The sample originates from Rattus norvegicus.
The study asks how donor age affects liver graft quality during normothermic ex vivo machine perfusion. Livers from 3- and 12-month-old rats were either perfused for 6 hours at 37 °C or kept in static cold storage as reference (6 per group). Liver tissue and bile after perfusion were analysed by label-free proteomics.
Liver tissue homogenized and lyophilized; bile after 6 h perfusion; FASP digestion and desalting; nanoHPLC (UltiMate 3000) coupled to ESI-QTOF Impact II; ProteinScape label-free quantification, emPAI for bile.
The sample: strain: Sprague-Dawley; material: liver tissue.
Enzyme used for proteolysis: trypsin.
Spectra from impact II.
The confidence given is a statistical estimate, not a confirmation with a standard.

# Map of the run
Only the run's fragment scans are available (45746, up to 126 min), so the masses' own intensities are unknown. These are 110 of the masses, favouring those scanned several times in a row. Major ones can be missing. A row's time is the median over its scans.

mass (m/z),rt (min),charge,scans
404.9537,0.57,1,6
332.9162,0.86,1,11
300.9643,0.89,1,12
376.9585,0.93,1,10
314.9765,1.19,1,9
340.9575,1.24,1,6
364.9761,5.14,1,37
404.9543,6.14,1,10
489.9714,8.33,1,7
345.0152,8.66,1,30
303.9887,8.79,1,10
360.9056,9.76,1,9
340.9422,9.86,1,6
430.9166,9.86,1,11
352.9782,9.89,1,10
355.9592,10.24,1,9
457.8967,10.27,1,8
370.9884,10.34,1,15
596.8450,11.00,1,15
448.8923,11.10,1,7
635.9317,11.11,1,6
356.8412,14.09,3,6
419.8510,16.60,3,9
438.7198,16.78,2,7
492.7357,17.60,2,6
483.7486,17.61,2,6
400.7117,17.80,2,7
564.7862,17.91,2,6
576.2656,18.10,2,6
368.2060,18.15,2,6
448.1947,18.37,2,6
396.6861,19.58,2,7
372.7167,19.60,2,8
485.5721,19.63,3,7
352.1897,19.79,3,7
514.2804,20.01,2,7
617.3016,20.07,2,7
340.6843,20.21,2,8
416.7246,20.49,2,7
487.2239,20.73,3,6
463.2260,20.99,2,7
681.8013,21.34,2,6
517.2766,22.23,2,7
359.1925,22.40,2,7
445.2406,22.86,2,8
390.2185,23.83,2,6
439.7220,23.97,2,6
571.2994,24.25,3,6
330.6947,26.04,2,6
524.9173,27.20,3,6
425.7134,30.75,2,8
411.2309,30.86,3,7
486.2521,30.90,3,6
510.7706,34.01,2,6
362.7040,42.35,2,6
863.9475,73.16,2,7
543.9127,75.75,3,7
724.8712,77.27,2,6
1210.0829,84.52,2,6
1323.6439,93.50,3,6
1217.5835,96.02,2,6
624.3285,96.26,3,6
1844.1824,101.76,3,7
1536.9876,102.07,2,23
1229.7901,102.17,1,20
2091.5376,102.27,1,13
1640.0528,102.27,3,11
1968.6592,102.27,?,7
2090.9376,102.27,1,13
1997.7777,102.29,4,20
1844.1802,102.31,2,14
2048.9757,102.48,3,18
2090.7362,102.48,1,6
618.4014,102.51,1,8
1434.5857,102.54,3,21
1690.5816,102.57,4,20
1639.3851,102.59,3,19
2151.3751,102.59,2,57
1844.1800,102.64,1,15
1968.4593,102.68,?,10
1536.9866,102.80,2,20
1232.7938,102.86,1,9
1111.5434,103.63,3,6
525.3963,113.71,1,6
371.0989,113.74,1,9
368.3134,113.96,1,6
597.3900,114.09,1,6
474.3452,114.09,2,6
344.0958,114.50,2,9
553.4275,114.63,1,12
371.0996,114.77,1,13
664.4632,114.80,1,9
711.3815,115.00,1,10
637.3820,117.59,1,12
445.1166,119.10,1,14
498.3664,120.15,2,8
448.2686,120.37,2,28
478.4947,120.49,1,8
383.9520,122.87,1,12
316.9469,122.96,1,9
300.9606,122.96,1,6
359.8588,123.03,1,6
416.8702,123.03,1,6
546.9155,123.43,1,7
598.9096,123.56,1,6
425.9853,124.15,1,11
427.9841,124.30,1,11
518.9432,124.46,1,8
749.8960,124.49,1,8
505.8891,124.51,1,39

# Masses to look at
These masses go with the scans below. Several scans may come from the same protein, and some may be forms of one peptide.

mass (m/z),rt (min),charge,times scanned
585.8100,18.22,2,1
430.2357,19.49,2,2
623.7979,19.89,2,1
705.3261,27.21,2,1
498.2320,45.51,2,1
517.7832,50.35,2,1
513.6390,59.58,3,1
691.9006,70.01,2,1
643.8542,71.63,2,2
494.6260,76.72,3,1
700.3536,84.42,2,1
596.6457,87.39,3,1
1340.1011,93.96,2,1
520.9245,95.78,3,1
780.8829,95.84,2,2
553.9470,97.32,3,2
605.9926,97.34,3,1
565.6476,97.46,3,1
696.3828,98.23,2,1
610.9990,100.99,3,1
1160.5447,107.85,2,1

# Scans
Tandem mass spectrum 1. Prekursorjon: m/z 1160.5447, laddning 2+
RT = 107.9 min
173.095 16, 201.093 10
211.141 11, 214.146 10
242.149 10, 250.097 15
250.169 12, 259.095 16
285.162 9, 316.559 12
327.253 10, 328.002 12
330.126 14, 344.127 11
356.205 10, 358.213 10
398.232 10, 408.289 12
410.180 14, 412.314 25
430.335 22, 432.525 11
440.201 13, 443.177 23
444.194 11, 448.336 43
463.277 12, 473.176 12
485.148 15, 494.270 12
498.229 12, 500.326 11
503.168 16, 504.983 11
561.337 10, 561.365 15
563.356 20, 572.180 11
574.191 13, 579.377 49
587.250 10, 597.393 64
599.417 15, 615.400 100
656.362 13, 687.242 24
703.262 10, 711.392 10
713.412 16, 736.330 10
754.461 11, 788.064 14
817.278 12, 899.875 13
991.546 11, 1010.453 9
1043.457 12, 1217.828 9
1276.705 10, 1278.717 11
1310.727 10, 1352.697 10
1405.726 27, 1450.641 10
Best candidate: [+42.0106]-AAEEEDEVEWVVESIAGFLR
Match confidence: strong
Matched peaks:
1405.726  y12
687.242  b6
443.177  b4
991.546  y9
1276.705  y11

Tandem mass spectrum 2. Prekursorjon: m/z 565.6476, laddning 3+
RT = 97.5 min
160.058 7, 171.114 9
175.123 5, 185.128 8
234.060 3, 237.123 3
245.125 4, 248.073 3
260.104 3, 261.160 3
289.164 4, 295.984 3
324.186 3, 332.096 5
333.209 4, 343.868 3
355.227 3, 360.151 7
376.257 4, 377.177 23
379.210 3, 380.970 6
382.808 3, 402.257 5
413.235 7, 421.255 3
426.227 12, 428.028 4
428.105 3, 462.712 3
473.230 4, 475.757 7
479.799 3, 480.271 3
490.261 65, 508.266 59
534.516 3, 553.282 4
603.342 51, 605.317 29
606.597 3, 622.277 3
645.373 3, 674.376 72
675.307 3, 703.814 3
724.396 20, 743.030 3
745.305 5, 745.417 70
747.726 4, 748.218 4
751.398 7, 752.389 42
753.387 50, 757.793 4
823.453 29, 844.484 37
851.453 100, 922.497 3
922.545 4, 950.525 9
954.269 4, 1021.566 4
Best candidate: RFGFPFVVAALLSDR
Match confidence: very strong
Matched peaks:
851.453  b7
674.376  y6
745.417  y7
490.261  y4
508.266  b4
603.342  y5
752.389  b6
844.484  y8
605.317  b5
823.453  a7
377.177  y3
426.227  b7++
950.525  b8
171.114  internal VA
185.128  internal AL
360.151  y3-NH3
475.757  b8++
1021.566  b9
473.230  y4-NH3
245.125  internal FP
480.271  a4
237.123  y4-NH3++

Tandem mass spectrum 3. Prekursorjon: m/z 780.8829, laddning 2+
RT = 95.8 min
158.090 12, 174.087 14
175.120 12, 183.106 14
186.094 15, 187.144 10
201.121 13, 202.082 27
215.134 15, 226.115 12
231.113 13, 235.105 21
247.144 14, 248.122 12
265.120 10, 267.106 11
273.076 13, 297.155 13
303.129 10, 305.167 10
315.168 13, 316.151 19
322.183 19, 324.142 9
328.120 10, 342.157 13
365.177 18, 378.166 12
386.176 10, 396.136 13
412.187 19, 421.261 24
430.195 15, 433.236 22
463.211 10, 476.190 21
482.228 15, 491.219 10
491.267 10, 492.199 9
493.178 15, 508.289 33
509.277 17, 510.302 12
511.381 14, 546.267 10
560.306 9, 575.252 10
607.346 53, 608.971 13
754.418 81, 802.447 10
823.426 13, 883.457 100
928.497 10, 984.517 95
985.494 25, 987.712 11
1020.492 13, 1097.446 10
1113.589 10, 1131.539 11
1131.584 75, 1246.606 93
Best candidate: NSLDFTEFVSVFR
Match confidence: very strong
Matched peaks:
883.457  y7
984.517  y8
1246.606  y10
754.418  y6
1131.584  y9
607.346  y5
508.289  y4
202.082  b2
421.261  y3
433.236  y7-H2O++
322.183  y2
412.187  b4-H2O
316.151  internal SLD
430.195  b4
174.087  a2
247.144  internal FV
315.168  b3
297.155  b3-H2O
378.166  internal FTE
158.090  y1-NH3
175.120  y1
491.267  y4-NH3
1113.589  y9-H2O

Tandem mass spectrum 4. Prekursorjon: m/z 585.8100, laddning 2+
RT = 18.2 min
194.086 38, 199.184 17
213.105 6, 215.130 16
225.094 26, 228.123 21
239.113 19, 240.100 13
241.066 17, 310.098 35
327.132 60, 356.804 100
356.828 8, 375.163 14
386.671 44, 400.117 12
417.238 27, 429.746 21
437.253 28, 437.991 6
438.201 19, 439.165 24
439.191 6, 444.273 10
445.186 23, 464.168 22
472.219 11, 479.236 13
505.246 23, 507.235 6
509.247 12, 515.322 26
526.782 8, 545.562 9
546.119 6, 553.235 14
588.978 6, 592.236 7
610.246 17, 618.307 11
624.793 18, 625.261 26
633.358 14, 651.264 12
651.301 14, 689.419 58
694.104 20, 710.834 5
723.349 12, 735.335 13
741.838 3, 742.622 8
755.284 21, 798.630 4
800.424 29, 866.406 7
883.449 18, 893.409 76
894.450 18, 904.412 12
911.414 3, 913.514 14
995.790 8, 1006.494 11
Best candidate: EQSHAGLTSLK
Match confidence: very strong
Matched peaks:
893.409  b9-H2O
327.132  b3-H2O
689.419  y7
610.246  b6
913.514  y9
553.235  b5
240.100  b2-H2O
723.349  b7
1006.494  b10-H2O
592.236  b6-H2O
911.414  b9

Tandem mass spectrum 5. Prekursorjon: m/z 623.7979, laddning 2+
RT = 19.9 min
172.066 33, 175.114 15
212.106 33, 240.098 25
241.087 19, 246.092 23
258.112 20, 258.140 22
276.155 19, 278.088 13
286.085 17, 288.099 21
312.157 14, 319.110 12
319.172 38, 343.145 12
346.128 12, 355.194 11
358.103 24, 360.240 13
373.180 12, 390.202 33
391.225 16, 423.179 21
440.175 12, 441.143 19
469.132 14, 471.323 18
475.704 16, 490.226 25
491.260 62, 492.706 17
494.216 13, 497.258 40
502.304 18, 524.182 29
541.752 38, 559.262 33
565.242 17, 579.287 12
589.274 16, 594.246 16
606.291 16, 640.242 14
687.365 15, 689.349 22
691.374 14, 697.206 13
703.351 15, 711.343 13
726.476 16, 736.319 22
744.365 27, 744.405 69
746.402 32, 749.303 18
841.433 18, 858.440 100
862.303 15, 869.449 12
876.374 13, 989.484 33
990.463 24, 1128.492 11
Best candidate: EQMNGPVTAGSR
Match confidence: very strong
Matched peaks:
858.440  y9
744.405  y8
491.260  y5
319.172  y3
390.202  y4
989.484  y10
240.098  b2-H2O
258.112  b2
841.433  y9-NH3
687.365  y7
640.242  b6-NH3
373.180  y4-NH3

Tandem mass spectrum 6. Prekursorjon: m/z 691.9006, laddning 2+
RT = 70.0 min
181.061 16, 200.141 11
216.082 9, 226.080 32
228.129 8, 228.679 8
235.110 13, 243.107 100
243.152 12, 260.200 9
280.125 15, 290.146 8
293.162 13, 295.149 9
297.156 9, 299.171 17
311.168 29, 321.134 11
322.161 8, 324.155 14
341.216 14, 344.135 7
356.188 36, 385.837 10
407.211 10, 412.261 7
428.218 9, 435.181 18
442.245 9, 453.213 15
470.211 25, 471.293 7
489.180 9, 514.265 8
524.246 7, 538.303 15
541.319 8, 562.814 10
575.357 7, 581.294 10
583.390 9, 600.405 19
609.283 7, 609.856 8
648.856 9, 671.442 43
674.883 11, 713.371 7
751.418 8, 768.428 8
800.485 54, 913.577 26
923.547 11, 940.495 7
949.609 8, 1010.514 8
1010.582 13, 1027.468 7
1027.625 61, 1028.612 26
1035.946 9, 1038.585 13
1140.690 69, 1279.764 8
Best candidate: NQLNLEANILLK
Match confidence: very strong
Matched peaks:
243.107  b2
1140.690  y10
1027.625  y9
800.485  y7
671.442  y6
356.188  b3
226.080  b2-NH3
913.577  y8
600.405  y5
299.171  internal ANI
453.213  b4-NH3
341.216  internal LNL
1010.582  y9-NH3
583.390  y5-NH3
260.200  y2
1010.514  b9

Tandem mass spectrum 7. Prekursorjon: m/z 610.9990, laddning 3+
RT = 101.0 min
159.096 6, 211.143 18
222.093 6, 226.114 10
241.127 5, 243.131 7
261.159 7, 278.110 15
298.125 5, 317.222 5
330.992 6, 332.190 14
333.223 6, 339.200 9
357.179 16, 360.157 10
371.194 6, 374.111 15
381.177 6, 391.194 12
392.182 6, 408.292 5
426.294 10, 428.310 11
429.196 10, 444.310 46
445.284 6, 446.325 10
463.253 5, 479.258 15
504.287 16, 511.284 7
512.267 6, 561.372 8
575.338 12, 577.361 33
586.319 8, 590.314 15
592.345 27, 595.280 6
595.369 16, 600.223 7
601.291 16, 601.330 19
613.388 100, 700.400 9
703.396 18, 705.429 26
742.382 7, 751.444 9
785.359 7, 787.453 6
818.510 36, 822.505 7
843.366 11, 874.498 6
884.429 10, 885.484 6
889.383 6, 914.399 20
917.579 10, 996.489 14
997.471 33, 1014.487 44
Best candidate: LEDELQDAVLLLFANK
Match confidence: very strong
Matched peaks:
818.510  y7
592.345  y5
705.429  y6
914.399  b8
479.258  y4
332.190  y3
843.366  b7
917.579  y8
243.131  b2
261.159  y2

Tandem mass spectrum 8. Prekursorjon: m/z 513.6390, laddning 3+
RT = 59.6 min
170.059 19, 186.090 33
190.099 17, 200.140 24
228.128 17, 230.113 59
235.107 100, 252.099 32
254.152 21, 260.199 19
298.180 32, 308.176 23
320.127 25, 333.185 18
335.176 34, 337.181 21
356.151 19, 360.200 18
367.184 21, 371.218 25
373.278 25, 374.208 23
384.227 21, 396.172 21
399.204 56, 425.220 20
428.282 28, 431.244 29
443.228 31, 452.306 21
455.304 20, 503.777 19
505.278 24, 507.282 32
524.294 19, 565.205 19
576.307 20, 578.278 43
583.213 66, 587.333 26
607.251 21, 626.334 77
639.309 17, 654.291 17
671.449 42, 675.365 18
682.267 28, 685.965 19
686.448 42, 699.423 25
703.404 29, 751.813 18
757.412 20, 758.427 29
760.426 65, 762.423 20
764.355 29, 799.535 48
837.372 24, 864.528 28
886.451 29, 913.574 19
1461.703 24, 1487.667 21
Compared with scan 6, the neutral mass is about 156.11 Da heavier. Recurring here: that scan's y2, y6 and y8.
Best candidate: RNQLNLEANILLK
Match confidence: strong
Matched peaks:
626.334  b5
399.204  b3
671.449  y6
371.218  a3
373.278  y3
913.574  y8
260.199  y2

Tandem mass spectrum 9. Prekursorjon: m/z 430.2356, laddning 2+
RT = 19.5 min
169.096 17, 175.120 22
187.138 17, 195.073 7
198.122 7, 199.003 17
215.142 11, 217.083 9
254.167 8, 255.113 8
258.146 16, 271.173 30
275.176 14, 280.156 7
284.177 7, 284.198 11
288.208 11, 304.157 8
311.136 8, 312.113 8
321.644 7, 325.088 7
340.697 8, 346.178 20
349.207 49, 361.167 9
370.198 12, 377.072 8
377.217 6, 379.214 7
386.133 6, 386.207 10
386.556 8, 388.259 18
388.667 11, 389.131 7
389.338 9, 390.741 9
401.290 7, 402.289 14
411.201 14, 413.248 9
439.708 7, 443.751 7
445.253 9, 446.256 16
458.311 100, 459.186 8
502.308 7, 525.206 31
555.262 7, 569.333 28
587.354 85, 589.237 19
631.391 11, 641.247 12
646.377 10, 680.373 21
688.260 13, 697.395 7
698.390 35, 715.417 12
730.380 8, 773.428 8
Best candidate: SGQEGILR
Match confidence: very strong
Matched peaks:
458.311  y4
587.354  y5
349.207  y6-H2O++
698.390  y6-NH3
175.120  y1
715.417  y6
284.198  internal GIL
288.208  y2
255.113  b3-H2O
459.186  b5
697.395  y6-H2O
401.290  y3

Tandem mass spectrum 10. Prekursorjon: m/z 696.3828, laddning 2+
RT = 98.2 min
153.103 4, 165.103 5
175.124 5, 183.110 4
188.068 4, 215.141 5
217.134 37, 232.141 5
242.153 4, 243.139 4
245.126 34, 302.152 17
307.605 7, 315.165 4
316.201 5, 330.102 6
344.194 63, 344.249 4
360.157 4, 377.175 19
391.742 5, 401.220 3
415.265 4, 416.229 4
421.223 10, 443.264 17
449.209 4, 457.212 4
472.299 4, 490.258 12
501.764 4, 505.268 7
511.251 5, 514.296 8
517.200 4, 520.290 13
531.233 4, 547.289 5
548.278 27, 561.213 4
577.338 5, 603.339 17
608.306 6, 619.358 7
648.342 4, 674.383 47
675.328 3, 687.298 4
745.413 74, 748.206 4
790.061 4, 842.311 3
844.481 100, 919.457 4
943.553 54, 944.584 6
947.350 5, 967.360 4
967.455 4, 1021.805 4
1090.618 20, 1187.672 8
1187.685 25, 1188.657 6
Compared with scan 2, this peptide measures about 303.17 Da lighter. The peaks in common include that scan's y3, y4, y5, y6, y7 and y8. Moved by the same mass: that scan's b5 to 302.152 (b3 here), b6 to 449.209 (b4 here), b7 to 548.278 (b5 here).
Best candidate: GFPFVVAALLSDR
Match confidence: very strong
Matched peaks:
844.481  y8
745.413  y7
344.194  internal PFV
943.553  y9
674.383  y6
217.134  internal FP-CO
245.126  internal FP
548.278  b5
1090.618  y10
377.175  y3
603.339  y5
443.264  internal PFVV
302.152  b3
520.290  a5
490.258  y4
421.223  a4
1187.672  y11
514.296  internal PFVVA
449.209  b4

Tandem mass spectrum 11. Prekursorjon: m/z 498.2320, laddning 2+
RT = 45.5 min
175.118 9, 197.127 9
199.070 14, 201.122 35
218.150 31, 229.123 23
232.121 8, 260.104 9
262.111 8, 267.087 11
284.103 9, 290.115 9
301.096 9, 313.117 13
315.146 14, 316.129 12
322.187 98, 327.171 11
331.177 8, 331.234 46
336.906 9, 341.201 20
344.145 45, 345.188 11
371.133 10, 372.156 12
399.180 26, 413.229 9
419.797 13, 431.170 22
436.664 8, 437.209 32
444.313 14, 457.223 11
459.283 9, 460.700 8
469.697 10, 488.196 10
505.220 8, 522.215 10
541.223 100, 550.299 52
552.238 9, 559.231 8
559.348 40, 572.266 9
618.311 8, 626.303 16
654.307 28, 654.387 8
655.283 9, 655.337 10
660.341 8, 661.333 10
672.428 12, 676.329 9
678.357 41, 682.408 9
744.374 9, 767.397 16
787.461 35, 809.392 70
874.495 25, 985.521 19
Best candidate: GEMQLDFR
Match confidence: very strong
Matched peaks:
322.187  y2
809.392  y6
550.299  y4
678.357  y5
437.209  y3
661.333  y5-NH3
175.118  y1
290.115  a3
660.341  y5-H2O

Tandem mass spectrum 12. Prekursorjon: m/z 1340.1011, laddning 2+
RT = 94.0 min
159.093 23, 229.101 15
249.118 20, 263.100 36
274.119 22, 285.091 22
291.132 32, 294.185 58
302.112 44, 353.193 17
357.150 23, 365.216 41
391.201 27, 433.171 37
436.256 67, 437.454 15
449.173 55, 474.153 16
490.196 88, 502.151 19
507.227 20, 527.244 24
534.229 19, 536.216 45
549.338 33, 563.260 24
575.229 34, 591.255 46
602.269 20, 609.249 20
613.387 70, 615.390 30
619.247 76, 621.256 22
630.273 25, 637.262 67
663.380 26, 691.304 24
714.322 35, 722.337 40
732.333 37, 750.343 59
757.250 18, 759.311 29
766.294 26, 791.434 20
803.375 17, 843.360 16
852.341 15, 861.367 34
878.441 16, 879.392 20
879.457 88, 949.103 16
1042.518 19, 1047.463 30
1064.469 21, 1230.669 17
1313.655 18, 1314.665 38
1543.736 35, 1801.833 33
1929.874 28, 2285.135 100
Best candidate: TSWDFIEGEADDGITYSENIAAFK
Match confidence: very strong
Matched peaks:
490.196  b4
879.457  y8
619.247  b5-H2O
436.256  y4
637.262  b5
750.343  b6
294.185  y2
536.216  internal SWDF
365.216  y3
732.333  b6-H2O
1543.736  y14
861.367  b7-H2O
549.338  y5
1929.874  y18
663.380  y6
159.093  immonium W
357.150  b3-H2O
879.392  b7
1042.518  y9
1313.655  y12

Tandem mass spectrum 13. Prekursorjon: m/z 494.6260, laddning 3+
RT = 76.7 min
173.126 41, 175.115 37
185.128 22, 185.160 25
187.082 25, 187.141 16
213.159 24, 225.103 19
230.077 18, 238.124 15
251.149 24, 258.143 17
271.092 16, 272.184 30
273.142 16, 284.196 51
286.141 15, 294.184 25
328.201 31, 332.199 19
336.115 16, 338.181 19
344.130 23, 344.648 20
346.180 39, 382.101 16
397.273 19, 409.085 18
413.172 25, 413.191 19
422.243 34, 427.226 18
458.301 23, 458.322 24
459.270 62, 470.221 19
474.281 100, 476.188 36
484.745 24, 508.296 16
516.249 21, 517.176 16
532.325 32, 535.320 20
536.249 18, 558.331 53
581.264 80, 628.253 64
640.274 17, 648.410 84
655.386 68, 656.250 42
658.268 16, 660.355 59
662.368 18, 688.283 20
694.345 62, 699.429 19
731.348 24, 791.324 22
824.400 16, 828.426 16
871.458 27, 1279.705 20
Best candidate: ALVITIDTPVLGNR
Match confidence: very strong
Matched peaks:
655.386  y6
459.270  y4
558.331  y5
284.196  b3
346.180  y3
328.201  y6++
871.458  y8
185.128  b2
397.273  b4
427.226  y8-H2O++

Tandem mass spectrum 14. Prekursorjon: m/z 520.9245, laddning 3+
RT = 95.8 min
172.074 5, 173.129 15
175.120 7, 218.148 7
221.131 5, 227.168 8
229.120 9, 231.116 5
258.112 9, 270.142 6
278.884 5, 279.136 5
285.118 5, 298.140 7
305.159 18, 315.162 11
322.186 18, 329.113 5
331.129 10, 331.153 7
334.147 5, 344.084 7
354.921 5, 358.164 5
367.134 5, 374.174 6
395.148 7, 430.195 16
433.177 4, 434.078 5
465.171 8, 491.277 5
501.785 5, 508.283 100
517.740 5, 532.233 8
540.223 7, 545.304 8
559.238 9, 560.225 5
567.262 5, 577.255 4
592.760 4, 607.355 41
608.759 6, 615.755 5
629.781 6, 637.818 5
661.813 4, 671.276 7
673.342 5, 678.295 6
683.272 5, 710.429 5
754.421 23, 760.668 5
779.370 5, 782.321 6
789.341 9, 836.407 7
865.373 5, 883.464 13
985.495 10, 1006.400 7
The same neutral mass as scan 3, in a different charge state and at about the same time. Shared peaks include scan 3's b3, b4, y1, y2, y4, y5, y6 and y7.
Best candidate: NSLDFTEFVSVFR
Match confidence: very strong
Matched peaks:
508.283  y4
607.355  y5
754.421  y6
305.159  y2-NH3
322.186  y2
430.195  b4
883.464  y7
315.162  b3
789.341  b7-H2O
175.120  y1
298.140  b3-NH3
560.225  b5-NH3
577.255  b5

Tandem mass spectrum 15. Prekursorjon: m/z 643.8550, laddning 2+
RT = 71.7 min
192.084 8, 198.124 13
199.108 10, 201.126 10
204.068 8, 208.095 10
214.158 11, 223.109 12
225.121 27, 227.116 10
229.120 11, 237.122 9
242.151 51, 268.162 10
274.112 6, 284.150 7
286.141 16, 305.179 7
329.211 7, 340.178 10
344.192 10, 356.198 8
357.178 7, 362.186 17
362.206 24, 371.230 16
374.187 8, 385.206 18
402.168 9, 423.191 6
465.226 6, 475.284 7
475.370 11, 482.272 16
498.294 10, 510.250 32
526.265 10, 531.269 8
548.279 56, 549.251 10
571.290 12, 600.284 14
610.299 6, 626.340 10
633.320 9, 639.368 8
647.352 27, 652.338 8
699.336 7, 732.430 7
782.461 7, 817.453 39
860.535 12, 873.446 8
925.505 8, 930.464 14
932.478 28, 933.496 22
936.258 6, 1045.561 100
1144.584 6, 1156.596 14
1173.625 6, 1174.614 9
Best candidate: IQLDGLVWGASK
Match confidence: very strong
Matched peaks:
1045.561  y10
548.279  y5
242.151  b2
817.453  y8
510.250  b5-NH3
932.478  y9
225.121  b2-NH3
647.352  y6
362.206  y4
385.206  internal DGLV
1156.596  y11-NH3
214.158  a2
344.192  y4-H2O
925.505  b8
305.179  y3
357.178  internal QLD
1173.625  y11

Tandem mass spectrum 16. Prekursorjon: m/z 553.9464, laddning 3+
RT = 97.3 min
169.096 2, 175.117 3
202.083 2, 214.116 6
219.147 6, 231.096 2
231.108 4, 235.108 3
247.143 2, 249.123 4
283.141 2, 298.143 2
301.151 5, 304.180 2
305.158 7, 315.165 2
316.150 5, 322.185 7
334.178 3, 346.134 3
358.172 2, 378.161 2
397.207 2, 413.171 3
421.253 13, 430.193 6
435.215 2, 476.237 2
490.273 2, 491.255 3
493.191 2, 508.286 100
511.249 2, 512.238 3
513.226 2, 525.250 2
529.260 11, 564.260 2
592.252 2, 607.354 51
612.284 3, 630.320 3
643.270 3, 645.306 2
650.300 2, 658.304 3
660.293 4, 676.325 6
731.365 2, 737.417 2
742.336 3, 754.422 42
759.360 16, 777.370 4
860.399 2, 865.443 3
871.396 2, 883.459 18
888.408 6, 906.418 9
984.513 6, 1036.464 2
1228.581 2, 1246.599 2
Compared with scan 14, the neutral mass is about 99.07 Da heavier. Shared peaks include scan 14's y1, y2, y4, y5, y6 and y7. Shifted by that mass: scan 14's b4 to 529.260 (b5 here), b5 to 676.325 (b6 here).
Best candidate: VNSLDFTEFVSVFR
Match confidence: very strong
Matched peaks:
508.286  y4
607.354  y5
754.422  y6
883.459  y7
759.360  b7-H2O
421.253  y3
529.260  b5
906.418  b8
322.185  y2
305.158  y2-NH3
219.147  internal FV-CO
676.325  b6
888.408  b8-H2O
984.513  y8
214.116  b2
430.193  internal NSLD
301.151  b3
316.150  internal SLD
249.123  internal FT
777.370  b7
865.443  y7-H2O
512.238  b5-NH3
658.304  b6-H2O
491.255  y4-NH3
175.117  y1
283.141  b3-H2O
493.191  internal DFTE
1228.581  y10-H2O
1246.599  y10
231.096  internal TE
247.143  internal FV
490.273  y4-H2O
315.165  internal NSL
397.207  b4-NH3
511.249  b5-H2O
202.083  internal NS
304.180  y5++
378.161  internal FTE
1036.464  b9-NH3

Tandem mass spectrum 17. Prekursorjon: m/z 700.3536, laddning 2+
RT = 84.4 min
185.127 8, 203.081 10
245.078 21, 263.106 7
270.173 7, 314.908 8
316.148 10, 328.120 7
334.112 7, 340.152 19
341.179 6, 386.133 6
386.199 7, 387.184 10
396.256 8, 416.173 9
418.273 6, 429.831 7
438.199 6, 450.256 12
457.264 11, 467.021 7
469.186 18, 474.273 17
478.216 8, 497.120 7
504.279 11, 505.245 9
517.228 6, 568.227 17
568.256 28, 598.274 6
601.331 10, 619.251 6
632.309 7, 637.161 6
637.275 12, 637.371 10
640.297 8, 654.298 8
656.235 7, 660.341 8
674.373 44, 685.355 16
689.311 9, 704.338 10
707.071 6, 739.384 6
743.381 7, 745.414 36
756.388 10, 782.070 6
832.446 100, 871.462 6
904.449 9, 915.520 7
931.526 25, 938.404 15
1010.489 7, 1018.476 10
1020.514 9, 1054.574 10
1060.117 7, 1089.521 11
Best candidate: [-17.0265]-QLDEVSASIDALR
Match confidence: very strong
Matched peaks:
832.446  y8
674.373  y6
745.414  y7
568.256  b5
931.526  y9
340.152  b3
469.186  b4
474.273  y4
637.275  b6-H2O
457.264  y9-H2O++
387.184  internal EVSA
316.148  internal EVS

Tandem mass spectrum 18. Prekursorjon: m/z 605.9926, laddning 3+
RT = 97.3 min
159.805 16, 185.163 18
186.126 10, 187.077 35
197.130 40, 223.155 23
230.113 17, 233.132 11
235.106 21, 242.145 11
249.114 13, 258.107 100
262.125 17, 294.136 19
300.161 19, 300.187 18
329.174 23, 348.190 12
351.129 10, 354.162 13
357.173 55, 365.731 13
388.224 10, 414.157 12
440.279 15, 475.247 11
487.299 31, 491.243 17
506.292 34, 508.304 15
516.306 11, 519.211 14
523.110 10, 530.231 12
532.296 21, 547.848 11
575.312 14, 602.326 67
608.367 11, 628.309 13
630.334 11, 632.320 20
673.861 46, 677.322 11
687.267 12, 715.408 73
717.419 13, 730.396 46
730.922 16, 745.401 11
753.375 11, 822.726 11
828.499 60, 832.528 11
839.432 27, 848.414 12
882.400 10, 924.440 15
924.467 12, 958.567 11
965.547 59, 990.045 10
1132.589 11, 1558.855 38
Best candidate: DAAVLSFFHILN[+0.9840]GAALR
Match confidence: very strong
Matched peaks:
258.107  b3
715.408  y7
602.326  y6
828.499  y8
965.547  y9
357.173  b4
730.396  y13++
673.861  y12++
1558.855  y14
487.299  y5
235.106  internal SF
230.113  a3
348.190  internal LSF
630.334  y11++

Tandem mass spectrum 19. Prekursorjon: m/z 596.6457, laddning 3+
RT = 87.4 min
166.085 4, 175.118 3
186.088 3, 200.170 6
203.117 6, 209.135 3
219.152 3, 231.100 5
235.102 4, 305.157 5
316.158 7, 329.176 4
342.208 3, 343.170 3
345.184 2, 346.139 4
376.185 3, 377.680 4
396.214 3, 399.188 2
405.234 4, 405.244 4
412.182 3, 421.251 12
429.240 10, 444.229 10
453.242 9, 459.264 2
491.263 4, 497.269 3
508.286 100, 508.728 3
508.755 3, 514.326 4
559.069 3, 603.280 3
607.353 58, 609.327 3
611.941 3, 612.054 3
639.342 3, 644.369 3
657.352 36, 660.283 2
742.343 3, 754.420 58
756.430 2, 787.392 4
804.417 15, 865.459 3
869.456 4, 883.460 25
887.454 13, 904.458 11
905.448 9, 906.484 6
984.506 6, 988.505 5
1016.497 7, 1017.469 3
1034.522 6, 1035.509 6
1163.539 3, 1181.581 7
Against scan 16, the neutral mass is about 128.10 Da heavier. The peaks in common include that scan's y1, y3, y4, y5, y6, y7 and y8. Shifted by that mass: scan 16's b2 to 342.208 (b3 here), b3 to 429.240 (b4 here), b5 to 657.352 (b6 here), b6 to 804.417 (b7 here), b8 to 1034.522 (b9 here).
Best candidate: KVNSLDFTEFVSVFR
Match confidence: very strong
Matched peaks:
508.286  y4
754.420  y6
607.353  y5
657.352  b6
883.460  y7
804.417  b7
887.454  b8-H2O
421.251  y3
444.229  b8-H2O++
429.240  b4
453.242  b8++
1016.497  b9-H2O
1181.581  b10
1034.522  b9
984.506  y8
305.157  y2-NH3
329.176  b6++
491.263  y4-NH3
787.392  b7-NH3
376.185  internal LDF
175.118  y1
508.755  b9-H2O++
865.459  y7-H2O
639.342  b6-H2O
342.208  b3
1017.469  b9-NH3

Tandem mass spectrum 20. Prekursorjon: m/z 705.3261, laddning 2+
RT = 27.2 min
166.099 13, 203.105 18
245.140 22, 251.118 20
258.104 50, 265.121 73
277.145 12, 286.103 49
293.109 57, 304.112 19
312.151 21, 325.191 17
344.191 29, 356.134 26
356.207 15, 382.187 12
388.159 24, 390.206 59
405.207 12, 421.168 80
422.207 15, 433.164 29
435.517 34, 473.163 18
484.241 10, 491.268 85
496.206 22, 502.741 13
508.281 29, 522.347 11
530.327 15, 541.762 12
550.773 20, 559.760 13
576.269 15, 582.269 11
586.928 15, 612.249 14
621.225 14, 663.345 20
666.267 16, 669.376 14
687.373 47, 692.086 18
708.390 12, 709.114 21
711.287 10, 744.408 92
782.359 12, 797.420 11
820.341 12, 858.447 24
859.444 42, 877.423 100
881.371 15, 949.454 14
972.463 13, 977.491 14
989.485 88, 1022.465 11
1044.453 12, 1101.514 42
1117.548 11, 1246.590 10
Relative to scan 5, the neutral mass is about 163.06 Da heavier. Shared peaks include that scan's y4, y7, y8, y9 and y10. Shifted by that mass: that scan's b2 to 421.168 (b3 here).
Best candidate: YEQMNGPVTAGSR
Match confidence: very strong
Matched peaks:
744.408  y8
989.485  y10
421.168  b3
265.121  a2
390.206  y4
293.109  b2
687.373  y7
344.191  y7++
858.447  y9
666.267  b5
669.376  y7-H2O
972.463  y10-NH3
820.341  b7
1117.548  y11
1246.590  y12

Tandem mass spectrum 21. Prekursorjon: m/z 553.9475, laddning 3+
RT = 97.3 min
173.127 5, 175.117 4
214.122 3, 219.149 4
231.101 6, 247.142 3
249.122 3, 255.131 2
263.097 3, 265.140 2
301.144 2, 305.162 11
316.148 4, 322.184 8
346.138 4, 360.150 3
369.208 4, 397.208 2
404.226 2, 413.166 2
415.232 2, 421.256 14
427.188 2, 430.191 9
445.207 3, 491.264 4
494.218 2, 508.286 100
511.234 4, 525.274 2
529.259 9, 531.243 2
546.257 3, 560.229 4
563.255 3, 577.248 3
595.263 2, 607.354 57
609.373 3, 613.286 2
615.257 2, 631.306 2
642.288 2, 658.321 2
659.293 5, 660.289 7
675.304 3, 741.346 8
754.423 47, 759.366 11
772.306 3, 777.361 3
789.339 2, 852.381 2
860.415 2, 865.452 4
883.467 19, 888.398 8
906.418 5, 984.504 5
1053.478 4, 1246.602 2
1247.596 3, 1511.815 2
The same precursor as scan 16 and at about the same time. Shared peaks include scan 16's y2, y3, y4, y5, y6, y7, y8 and y10.
Best candidate: VNSLDFTEFVSVFR
Match confidence: very strong
Matched peaks:
508.286  y4
607.354  y5
754.423  y6
883.467  y7
421.256  y3
759.366  b7-H2O
305.162  y2-NH3
529.259  b5
430.191  internal NSLD
322.184  y2
888.398  b8-H2O
984.504  y8
906.418  b8
659.293  b6-NH3
369.208  y6-NH3++
219.149  internal FV-CO
316.148  internal SLD
491.264  y4-NH3
175.117  y1
1053.478  b9
865.452  y7-H2O
247.142  internal FV
249.122  internal FT
214.122  b2
397.208  b4-NH3
658.321  b6-H2O
404.226  y3-NH3
1246.602  y10

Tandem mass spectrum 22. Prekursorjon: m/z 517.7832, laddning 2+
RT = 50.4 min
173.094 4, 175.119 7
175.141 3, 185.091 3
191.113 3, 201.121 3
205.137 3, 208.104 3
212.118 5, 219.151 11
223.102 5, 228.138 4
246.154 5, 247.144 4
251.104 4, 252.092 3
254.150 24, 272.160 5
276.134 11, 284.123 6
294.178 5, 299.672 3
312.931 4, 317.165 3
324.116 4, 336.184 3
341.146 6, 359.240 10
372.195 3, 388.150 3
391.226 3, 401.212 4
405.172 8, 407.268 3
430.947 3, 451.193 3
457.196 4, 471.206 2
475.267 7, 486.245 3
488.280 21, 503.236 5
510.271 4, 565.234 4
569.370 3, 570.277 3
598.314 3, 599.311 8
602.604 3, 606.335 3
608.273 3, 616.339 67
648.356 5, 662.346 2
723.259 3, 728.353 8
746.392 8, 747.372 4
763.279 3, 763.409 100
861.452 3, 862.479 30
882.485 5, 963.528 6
Best candidate: ATVFQELAR
Match confidence: very strong
Matched peaks:
763.409  y6
616.339  y5
862.479  y7
254.150  b3-H2O
488.280  y4
219.151  internal VF-CO
276.134  internal FQ
359.240  y3
599.311  y5-NH3
746.392  y6-NH3
175.119  y1
963.528  y8
246.154  y2
272.160  b3
247.144  internal VF
173.094  b2
299.672  y5-H2O++

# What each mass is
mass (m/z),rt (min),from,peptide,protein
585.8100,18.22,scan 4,EQSHAGLTSLK,Urad
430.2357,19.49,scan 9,SGQEGILR,Urad
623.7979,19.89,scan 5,EQMNGPVTAGSR,Eef1d
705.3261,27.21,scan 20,YEQMNGPVTAGSR,Eef1d
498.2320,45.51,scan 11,GEMQLDFR,Stt3b
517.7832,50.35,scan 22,ATVFQELAR,Urad
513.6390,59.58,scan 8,RNQLNLEANILLK,Hao2
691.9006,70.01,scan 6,NQLNLEANILLK,Hao2
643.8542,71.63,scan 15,IQLDGLVWGASK,Eef1d
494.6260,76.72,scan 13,ALVITIDTPVLGNR,Hao2
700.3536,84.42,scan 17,[-17.0265]-QLDEVSASIDALR,Hao2
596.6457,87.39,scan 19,KVNSLDFTEFVSVFR,Urad
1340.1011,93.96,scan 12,TSWDFIEGEADDGITYSENIAAFK,Hao2
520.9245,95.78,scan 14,NSLDFTEFVSVFR,Urad
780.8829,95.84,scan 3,NSLDFTEFVSVFR,Urad
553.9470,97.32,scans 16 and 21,VNSLDFTEFVSVFR,Urad
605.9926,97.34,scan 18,DAAVLSFFHILN[+0.9840]GAALR,Lrpprc
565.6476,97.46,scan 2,RFGFPFVVAALLSDR,Urad
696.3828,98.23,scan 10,GFPFVVAALLSDR,Urad
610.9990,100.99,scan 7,LEDELQDAVLLLFANK,Arf4
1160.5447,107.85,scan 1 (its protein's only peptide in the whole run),[+42.0106]-AAEEEDEVEWVVESIAGFLR,Cfap36 (rests on one peptide)

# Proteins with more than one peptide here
- Scans 2, 3, 4, 9, 10, 14, 16, 19, 21 and 22: 8 peptides of 2-oxo-4-hydroxy-4-carboxy-5-ureidoimidazoline decarboxylase (Urad, M0RCU5). These scans cover residues 5-19, 58-65, 87-97 and 114-137 of its 214 residues.
- Scans 5, 15 and 20: 3 peptides of Elongation factor 1-delta (Eef1d, Q68FR9). These scans cover residues 26-38 and 221-232 of its 281 residues.
- Scans 6, 8, 12, 13 and 17: 5 peptides of 2-Hydroxyacid oxidase 2 (Hao2, Q07523). These scans cover residues 20-43, 152-165, 170-182 and 252-264 of its 353 residues.